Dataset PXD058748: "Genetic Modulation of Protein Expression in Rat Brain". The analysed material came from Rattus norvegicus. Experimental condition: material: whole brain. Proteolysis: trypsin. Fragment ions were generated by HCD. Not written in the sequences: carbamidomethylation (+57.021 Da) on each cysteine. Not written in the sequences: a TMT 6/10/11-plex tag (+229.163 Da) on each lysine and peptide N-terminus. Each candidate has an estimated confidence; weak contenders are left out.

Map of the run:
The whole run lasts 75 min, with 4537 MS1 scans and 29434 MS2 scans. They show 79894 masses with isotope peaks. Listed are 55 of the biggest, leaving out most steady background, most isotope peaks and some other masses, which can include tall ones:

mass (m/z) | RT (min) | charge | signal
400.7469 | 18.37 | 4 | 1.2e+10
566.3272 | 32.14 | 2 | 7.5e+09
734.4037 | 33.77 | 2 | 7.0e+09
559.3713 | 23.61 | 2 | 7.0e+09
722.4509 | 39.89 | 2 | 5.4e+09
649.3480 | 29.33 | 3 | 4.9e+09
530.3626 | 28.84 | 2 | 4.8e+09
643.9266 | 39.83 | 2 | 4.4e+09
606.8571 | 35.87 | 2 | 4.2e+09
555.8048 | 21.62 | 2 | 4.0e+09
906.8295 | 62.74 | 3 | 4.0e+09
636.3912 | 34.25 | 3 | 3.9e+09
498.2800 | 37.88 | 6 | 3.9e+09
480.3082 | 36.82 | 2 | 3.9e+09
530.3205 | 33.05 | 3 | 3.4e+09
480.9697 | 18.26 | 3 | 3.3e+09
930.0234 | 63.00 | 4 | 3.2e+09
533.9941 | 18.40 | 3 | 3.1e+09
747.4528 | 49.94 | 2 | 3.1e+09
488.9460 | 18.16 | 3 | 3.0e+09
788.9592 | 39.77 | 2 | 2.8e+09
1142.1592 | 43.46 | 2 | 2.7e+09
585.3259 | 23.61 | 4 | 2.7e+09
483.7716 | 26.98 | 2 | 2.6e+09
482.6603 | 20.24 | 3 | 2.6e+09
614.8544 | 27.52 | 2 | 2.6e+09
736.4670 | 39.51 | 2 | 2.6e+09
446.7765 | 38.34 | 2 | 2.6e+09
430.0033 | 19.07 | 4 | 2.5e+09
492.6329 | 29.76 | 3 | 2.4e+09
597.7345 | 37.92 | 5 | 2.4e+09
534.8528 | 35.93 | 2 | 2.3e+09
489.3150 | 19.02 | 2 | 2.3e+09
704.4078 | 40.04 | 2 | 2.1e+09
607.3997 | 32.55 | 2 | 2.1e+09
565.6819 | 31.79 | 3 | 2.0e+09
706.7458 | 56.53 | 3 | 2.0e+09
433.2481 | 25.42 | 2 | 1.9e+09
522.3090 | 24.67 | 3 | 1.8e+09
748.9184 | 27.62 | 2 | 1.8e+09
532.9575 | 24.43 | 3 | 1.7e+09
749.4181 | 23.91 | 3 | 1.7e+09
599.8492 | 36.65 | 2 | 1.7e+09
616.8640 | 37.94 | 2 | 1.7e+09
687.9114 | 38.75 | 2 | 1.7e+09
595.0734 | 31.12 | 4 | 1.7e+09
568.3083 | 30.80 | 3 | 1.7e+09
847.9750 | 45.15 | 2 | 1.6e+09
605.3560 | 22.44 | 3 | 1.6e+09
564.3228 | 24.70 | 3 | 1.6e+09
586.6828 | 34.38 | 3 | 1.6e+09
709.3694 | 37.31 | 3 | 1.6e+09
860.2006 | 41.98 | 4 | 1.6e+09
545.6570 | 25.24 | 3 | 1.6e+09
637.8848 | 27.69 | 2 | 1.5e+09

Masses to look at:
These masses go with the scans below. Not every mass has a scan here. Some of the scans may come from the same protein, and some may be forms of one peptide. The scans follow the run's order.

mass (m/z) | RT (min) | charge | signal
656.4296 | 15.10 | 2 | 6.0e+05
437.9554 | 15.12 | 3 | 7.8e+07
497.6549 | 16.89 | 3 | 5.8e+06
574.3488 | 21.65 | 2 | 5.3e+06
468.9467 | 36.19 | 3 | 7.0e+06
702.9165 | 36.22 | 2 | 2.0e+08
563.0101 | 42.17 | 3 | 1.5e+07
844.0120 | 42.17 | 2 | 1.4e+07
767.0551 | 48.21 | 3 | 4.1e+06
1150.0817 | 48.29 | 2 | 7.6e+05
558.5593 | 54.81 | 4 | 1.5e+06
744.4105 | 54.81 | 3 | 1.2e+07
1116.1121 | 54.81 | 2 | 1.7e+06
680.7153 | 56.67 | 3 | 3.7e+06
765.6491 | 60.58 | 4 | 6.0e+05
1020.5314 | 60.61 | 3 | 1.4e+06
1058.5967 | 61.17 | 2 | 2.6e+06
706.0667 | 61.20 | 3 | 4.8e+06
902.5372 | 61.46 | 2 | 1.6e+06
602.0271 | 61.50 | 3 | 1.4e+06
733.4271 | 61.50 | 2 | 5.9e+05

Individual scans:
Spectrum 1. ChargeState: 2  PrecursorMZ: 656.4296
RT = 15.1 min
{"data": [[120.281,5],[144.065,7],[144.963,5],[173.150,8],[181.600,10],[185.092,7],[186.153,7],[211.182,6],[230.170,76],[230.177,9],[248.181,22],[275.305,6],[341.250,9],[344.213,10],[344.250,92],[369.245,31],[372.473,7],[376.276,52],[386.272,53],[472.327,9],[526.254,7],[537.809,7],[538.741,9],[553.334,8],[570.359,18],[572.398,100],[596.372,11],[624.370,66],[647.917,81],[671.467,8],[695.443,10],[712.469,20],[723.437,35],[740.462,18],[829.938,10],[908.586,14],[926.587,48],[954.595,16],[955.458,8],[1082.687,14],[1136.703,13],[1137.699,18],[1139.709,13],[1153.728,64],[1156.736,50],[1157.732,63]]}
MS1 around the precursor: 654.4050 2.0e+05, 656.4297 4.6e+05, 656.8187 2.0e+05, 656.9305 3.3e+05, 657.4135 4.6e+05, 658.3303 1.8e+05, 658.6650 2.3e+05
Top candidate: RPSAVPVK, fairly high, 95%
Annotated peaks:
y1	376.276
y3	572.398
y4	671.467
y7	926.587
b1	386.272
b3	570.359
b5	740.462
y7-H2O	908.586
b3-NH3	553.334
b4-NH3	624.370
b5-NH3	723.437
a5	712.469
precursor-NH3^2	647.917
int. PS	185.092
tag ion	230.170

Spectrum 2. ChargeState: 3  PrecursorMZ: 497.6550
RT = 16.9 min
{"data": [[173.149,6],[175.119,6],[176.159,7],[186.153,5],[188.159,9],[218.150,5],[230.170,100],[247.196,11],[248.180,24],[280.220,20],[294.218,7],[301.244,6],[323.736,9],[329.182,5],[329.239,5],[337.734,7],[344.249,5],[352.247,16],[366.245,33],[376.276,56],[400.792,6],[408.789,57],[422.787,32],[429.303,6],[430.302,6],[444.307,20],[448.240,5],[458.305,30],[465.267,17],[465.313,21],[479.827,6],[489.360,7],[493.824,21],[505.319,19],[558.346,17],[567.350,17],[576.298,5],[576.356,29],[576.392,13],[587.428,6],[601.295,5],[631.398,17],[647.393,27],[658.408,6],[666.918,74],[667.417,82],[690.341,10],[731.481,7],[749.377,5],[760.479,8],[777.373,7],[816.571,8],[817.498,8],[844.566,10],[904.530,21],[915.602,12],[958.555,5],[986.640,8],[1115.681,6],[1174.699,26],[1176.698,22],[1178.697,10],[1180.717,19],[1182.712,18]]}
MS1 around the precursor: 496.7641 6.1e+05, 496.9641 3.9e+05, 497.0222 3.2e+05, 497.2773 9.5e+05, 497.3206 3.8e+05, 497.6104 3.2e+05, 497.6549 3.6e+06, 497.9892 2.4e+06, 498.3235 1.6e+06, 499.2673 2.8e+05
Top candidate: KSGLAAEK, high, 99%
Annotated peaks:
y1	376.276
y2	505.319
y3	576.356
y4	647.393
y5	760.479
y6	817.498
y7	904.530
b1	587.428
b1^2	294.218
b2^2	337.734
b3	731.481
b3^2	366.245
b4	844.566
b4^2	422.787
b5	915.602
b5^2	458.305
b6	986.640
b6^2	493.824
b7	1115.681
b7^2	558.346
a4	816.571
int. SGLA	329.182
tag ion	230.170

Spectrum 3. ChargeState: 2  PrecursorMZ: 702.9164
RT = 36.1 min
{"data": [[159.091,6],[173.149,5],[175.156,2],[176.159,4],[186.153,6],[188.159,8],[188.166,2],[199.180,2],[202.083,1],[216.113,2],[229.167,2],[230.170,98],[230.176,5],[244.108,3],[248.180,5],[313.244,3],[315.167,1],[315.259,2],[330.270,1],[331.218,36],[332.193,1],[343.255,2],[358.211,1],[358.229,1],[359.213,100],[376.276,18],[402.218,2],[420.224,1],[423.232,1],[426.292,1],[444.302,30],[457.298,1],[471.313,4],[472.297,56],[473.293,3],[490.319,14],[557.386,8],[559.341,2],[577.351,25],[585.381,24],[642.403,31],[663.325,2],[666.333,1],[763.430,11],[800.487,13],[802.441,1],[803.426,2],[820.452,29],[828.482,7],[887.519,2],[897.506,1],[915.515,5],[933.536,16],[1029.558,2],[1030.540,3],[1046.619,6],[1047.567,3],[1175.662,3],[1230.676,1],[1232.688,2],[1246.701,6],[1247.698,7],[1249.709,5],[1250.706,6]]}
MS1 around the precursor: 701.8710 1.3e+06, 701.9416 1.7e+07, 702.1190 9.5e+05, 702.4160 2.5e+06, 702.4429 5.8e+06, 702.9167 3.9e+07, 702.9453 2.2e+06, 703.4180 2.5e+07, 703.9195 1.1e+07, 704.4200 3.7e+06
Top candidate: EIIGWSNK, high, 99%
Annotated peaks:
y1	376.276
y2	490.319
y3	577.351
y4	763.430
y5	820.452
y6	933.536
y7	1046.619
b1	359.213
b2	472.297
b3	585.381
b4	642.403
b5	828.482
b6	915.515
b7	1029.558
y2-NH3	473.293
y3-H2O	559.341
y5-H2O	802.441
y5-NH3	803.426
y5-NH3^2	402.218
b6-H2O	897.506
a1	331.218
a2	444.302
a3	557.386
a5	800.487
a6	887.519
int. SN	202.083
int. GW-CO	216.113
int. GW	244.108
W immonium	159.091
tag ion	230.170

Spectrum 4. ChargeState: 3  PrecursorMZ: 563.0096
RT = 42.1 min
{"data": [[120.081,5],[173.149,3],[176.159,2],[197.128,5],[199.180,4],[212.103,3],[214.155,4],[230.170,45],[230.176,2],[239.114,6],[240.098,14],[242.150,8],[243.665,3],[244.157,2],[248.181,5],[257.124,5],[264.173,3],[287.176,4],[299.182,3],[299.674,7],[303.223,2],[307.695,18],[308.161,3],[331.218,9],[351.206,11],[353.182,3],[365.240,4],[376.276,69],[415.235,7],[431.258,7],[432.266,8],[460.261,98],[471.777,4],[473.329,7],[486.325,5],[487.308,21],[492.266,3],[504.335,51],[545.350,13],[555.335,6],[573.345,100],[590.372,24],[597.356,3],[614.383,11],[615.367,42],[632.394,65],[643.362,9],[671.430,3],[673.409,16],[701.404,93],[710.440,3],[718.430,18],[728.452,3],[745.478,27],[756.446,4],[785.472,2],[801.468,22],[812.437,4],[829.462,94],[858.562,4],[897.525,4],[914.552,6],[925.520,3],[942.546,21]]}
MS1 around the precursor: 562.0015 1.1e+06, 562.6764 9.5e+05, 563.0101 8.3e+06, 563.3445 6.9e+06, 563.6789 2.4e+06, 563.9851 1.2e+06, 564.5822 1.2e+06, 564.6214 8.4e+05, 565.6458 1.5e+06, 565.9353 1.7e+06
Top candidate: TELQQLIQQK, high, 99%
Annotated peaks:
y1	376.276
y2	504.335
y3	632.394
y4	745.478
y5	858.562
y8^2	614.383
b1	331.218
b2	460.261
b3	573.345
b4	701.404
b5	829.462
b6	942.546
y2-H2O	486.325
y2-NH3	487.308
y2-NH3^2	244.157
y3-NH3	615.367
y4-NH3	728.452
b3-H2O	555.335
b5-NH3	812.437
b6-NH3	925.520
a1	303.223
a2	432.266
a3	545.350
a4	673.409
a5	801.468
a6	914.552
int. LQ-CO	214.155
int. LQ	242.150
int. QQ	257.124
tag ion	230.170

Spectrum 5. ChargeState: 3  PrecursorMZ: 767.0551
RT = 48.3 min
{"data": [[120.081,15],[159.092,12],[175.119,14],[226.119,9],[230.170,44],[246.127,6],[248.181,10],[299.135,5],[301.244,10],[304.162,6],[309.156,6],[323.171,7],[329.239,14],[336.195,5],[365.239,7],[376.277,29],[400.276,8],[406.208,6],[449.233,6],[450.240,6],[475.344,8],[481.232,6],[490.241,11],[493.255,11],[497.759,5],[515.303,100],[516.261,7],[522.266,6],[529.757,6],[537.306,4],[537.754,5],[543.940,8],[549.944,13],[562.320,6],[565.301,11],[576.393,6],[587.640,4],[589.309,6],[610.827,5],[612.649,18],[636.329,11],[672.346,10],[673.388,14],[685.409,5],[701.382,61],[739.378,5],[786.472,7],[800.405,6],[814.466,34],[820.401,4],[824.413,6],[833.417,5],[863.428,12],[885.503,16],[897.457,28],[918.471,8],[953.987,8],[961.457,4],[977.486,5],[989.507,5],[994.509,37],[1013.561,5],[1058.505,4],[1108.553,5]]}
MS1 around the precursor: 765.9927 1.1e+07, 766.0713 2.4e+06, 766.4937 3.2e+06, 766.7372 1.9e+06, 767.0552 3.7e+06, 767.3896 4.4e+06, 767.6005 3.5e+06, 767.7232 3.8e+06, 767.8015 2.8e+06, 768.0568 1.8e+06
Top candidate: VADWLAQNNPPQM(+15.99)VWER, high, 99%
Annotated peaks:
y1	175.119
y2	304.162
y3	490.241
y4	589.309
y7	961.457
y7^2	481.232
y8	1058.505
y8^2	529.757
b1	329.239
b2	400.276
b3	515.303
b4	701.382
b5	814.466
b6	885.503
b7	1013.561
y5-CH4SO	672.346
y6-CH4SO	800.405
y7-CH4SO	897.457
y7-CH4SO^2	449.233
y8-CH4SO	994.509
y8-CH4SO^2	497.759
y9-CH4SO	1108.553
a1	301.244
a4	673.388
a5	786.472
int. PQ	226.119
int. NPP	309.156
int. PPQ	323.171
W immonium	159.092
tag ion	230.170

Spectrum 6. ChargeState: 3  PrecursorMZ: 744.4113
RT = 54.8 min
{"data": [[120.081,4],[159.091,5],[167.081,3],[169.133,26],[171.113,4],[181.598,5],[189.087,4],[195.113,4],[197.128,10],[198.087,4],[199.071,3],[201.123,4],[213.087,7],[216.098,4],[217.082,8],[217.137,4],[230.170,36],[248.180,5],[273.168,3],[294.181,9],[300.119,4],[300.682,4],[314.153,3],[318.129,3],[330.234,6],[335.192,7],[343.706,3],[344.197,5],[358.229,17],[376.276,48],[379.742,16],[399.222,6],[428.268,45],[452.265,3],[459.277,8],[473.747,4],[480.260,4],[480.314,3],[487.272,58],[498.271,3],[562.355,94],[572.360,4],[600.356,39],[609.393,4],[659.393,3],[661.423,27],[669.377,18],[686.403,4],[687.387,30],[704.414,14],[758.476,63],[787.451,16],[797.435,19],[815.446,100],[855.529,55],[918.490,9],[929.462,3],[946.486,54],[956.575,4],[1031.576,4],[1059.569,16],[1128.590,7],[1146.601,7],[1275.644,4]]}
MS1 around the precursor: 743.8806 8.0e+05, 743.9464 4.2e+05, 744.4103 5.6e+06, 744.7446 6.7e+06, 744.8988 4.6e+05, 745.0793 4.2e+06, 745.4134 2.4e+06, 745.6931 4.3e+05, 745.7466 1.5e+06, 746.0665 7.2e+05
Top candidate: QELSQMLSETPPVWK, high, 99%
Annotated peaks:
y1	376.276
y2	562.355
y3	661.423
y4	758.476
y4^2	379.742
y5	855.529
y5^2	428.268
y6	956.575
b1	358.229
b2	487.272
b3	600.356
b4	687.387
b5	815.446
b6	946.486
b7	1059.569
b8	1146.601
b9	1275.644
y2-NH3^2	273.168
b4-H2O	669.377
b5-H2O	797.435
b6-NH3	929.462
b8-H2O	1128.590
a1	330.234
a2	459.277
a3	572.360
a4	659.393
a5	787.451
a6	918.490
a7	1031.576
int. PV-CO	169.133
int. SE-CO	189.087
int. PP	195.113
int. PV	197.128
int. SQ-H2O	198.087
int. SE-H2O	199.071
int. LS	201.123
int. SQ	216.098
int. SE	217.082
int. PPV	294.181
int. SET-H2O	300.119
int. SET	318.129
int. PPVW	480.260
W immonium	159.091
tag ion	230.170

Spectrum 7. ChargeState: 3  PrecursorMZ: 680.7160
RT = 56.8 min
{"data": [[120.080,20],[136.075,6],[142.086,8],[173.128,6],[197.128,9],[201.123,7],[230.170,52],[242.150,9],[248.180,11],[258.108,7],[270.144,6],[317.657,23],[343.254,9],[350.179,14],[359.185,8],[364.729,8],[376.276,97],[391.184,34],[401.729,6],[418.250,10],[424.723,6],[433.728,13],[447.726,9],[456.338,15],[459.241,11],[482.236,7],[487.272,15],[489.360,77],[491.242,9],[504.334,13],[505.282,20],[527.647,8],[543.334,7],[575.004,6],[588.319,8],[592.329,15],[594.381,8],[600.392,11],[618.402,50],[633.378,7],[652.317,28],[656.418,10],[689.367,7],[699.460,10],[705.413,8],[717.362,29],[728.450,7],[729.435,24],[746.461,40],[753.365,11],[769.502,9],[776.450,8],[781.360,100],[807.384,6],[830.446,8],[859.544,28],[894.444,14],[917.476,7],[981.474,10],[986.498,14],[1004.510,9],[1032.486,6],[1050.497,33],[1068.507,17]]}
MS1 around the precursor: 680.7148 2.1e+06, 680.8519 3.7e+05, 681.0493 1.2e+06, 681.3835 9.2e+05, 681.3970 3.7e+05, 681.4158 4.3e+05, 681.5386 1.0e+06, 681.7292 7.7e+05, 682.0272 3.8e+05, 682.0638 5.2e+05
Top candidate: TSSM(+15.99)EISSILQELK, high, 99%
Annotated peaks:
y1	376.276
y2	489.360
y3	618.402
y4	746.461
y5	859.544
b2	418.250
b3	505.282
b4	652.317
b5	781.360
b6	894.444
b7	981.474
b8	1068.507
y3-H2O	600.392
y4-H2O	728.450
y4-NH3	729.435
y4-H2O^2	364.729
b3-H2O	487.272
b4-CH4SO	588.319
b5-CH4SO	717.362
b6-CH4SO	830.446
b7-CH4SO	917.476
b8-CH4SO	1004.510
b8-H2O	1050.497
a5	753.365
int. IS-CO	173.128
int. IS	201.123
int. LQ	242.150
int. QE	258.108
tag ion	230.170

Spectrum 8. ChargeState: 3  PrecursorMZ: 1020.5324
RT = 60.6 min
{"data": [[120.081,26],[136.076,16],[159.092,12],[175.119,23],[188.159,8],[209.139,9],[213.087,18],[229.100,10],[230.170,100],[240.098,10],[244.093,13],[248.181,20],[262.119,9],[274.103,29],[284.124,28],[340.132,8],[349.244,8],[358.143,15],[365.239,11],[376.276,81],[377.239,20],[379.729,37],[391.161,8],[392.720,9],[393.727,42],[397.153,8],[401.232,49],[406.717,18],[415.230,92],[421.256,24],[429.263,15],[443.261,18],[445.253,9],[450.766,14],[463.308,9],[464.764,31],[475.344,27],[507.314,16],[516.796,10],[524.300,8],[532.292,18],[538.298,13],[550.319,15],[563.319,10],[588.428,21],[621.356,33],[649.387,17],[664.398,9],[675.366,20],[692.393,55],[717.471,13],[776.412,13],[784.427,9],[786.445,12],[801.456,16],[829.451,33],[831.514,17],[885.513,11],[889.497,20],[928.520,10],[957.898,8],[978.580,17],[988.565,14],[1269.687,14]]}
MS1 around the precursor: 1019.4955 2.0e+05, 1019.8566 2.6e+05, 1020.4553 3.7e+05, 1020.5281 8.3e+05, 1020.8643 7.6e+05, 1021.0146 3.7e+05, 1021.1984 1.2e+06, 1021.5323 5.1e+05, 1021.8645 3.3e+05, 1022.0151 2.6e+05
Top candidate: TSNPFLVAVQDSEADYVTTDTLSK, fairly high, 90%
Annotated peaks:
y1	376.276
y2	463.308
b3	532.292
b5	776.412
b6	889.497
b7	988.565
F immonium	120.081
Y immonium	136.076
tag ion	230.170

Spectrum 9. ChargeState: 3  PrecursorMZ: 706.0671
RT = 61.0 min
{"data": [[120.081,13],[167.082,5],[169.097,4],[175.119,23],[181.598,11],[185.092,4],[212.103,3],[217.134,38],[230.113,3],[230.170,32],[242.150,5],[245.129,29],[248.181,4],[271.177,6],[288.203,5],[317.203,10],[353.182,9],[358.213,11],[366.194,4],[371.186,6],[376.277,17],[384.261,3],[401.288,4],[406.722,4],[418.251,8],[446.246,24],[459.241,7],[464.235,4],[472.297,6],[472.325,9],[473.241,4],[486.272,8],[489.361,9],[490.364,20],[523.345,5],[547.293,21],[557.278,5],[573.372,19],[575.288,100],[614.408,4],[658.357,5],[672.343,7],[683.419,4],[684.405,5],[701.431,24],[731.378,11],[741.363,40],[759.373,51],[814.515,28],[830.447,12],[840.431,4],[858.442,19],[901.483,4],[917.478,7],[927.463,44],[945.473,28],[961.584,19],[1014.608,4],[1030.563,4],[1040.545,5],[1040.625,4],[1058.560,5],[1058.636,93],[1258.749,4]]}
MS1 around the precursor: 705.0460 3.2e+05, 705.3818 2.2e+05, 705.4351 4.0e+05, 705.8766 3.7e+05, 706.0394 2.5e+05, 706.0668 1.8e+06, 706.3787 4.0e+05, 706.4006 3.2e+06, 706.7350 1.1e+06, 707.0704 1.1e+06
Top candidate: SEEPSVSLPFLQTALLR, high, 99%
Annotated peaks:
y1	175.119
y2	288.203
y3	401.288
y4	472.325
y5	573.372
y6	701.431
y7	814.515
y8	961.584
y9	1058.636
y11	1258.749
b1	317.203
b2	446.246
b3	575.288
b4	672.343
b5	759.373
b6	858.442
b7	945.473
b8	1058.560
y2-NH3	271.177
y3-NH3	384.261
y6-H2O	683.419
y6-NH3	684.405
y9-H2O	1040.625
b3-H2O	557.278
b5-H2O	741.363
b6-H2O	840.431
b7-H2O	927.463
b8-H2O	1040.545
a2	418.251
a3	547.293
a5	731.378
a6	830.447
a7	917.478
a8	1030.563
int. PS-H2O	167.082
int. PS	185.092
int. QT-H2O	212.103
int. PF-CO	217.134
int. QT	230.113
int. LQ	242.150
int. PF	245.129
int. LPF	358.213
int. PFLQ	486.272
int. PFLQTA	658.357
F immonium	120.081
tag ion	230.170

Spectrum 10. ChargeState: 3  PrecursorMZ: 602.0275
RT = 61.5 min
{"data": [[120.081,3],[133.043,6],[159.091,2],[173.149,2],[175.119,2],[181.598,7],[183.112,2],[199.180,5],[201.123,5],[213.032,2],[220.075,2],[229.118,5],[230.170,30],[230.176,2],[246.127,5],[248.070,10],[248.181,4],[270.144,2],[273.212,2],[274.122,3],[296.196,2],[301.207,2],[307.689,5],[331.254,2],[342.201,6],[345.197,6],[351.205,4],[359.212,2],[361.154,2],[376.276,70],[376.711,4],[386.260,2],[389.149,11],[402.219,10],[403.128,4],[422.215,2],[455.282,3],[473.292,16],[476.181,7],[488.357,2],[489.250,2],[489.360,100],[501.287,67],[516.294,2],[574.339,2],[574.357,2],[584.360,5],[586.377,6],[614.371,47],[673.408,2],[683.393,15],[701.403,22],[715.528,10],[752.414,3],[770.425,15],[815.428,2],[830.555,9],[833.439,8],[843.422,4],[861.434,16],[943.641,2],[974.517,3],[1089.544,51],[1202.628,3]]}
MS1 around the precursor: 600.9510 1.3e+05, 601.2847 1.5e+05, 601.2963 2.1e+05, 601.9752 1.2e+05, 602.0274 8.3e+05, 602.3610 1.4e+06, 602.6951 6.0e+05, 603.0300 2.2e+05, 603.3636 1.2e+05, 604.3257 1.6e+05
Top candidate: DGVISCLDLILK, high, 99%
Annotated peaks:
y1	376.276
y2	489.360
y4	715.528
y5	830.555
y6	943.641
b1	345.197
b2	402.219
b3	501.287
b4	614.371
b5	701.403
b6	861.434
b7	974.517
b8	1089.544
b9	1202.628
b5-H2O	683.393
b6-H2O	843.422
a3	473.292
a4	586.377
a5	673.408
a6	833.439
int. IS-H2O	183.112
int. IS	201.123
int. SC-CO	220.075
int. LD	229.118
int. CL-CO	246.127
int. SC	248.070
int. CL	274.122
int. LDL	342.201
int. ISC	361.154
int. CLD	389.149
int. SCLD	476.181
C(cam) immonium	133.043
tag ion	230.170

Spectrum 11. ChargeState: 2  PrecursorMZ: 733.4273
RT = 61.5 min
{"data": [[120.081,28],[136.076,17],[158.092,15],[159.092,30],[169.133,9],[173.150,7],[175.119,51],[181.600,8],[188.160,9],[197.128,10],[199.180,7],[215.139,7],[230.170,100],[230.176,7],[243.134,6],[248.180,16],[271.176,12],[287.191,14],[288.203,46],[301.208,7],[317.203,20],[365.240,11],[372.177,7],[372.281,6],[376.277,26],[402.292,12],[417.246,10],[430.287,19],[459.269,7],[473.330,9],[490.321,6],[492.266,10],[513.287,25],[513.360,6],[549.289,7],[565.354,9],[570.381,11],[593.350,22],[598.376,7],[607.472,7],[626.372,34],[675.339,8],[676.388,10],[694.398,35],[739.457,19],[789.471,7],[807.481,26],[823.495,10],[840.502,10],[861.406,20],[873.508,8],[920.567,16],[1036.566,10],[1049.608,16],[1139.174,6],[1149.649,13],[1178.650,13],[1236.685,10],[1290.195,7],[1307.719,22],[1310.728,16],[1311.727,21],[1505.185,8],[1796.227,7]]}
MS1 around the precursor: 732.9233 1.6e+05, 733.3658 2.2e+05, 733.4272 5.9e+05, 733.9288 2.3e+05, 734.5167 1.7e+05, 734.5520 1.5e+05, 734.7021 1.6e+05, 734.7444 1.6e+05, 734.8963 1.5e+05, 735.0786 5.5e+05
Top candidate: SLYTLLEEIR, high, 99%
Annotated peaks:
y1	175.119
y2	288.203
y3	417.246
y7	873.508
y8	1036.566
y9	1149.649
b1	317.203
b2	430.287
b3	593.350
b4	694.398
b5	807.481
b6	920.567
b7	1049.608
b8	1178.650
y1-NH3	158.092
y2-NH3	271.176
b4-H2O	676.388
b5-H2O	789.471
a2	402.292
a3	565.354
int. LEE	372.177
Y immonium	136.076
tag ion	230.170

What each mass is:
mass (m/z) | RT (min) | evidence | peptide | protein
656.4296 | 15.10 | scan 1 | RPSAVPVK | Ckap5
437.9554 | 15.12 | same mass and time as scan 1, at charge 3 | RPSAVPVK | Ckap5
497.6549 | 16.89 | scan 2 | KSGLAAEK | Ckap5
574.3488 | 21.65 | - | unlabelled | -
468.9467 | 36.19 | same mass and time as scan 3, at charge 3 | EIIGWSNK | Gad1
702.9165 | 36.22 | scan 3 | EIIGWSNK | Gad1
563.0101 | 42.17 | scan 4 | TELQQLIQQK | Pik3r4
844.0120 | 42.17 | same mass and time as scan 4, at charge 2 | TELQQLIQQK | Pik3r4
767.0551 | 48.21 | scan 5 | VADWLAQNNPPQM(+15.99)VWER | Cep170
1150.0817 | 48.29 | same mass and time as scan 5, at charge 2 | VADWLAQNNPPQM(+15.99)VWER | Cep170
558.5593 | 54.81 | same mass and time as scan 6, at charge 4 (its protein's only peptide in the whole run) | QELSQMLSETPPVWK | Micu3 (rests on one peptide)
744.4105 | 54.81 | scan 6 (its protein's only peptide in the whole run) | QELSQMLSETPPVWK | Micu3 (rests on one peptide)
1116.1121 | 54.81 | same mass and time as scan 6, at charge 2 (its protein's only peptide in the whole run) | QELSQMLSETPPVWK | Micu3 (rests on one peptide)
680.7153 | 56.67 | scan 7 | TSSM(+15.99)EISSILQELK | Cep170
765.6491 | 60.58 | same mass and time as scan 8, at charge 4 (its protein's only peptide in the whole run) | TSNPFLVAVQDSEADYVTTDTLSK | Rtn4 (rests on one peptide)
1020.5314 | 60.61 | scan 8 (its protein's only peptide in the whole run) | TSNPFLVAVQDSEADYVTTDTLSK | Rtn4 (rests on one peptide)
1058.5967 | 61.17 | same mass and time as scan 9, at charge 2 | SEEPSVSLPFLQTALLR | Cep170
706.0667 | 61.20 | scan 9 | SEEPSVSLPFLQTALLR | Cep170
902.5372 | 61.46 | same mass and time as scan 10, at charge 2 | DGVISCLDLILK | Ckap5
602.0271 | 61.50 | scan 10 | DGVISCLDLILK | Ckap5
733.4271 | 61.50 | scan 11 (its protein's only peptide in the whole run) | SLYTLLEEIR | Dis3l (rests on one peptide)

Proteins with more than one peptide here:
- Scans 1, 2 and 10: 3 peptides of Cytoskeleton-associated protein 5 (Ckap5, A0A8I6ALB1). These scans cover residues 504-511, 1236-1247 and 1426-1433 of its 2040 residues.
- Scans 5, 7 and 9: 3 peptides of Centrosomal protein 170 (Cep170, A0A0G2K315). These scans cover residues 332-348, 505-521 and 1530-1543 of its 1650 residues.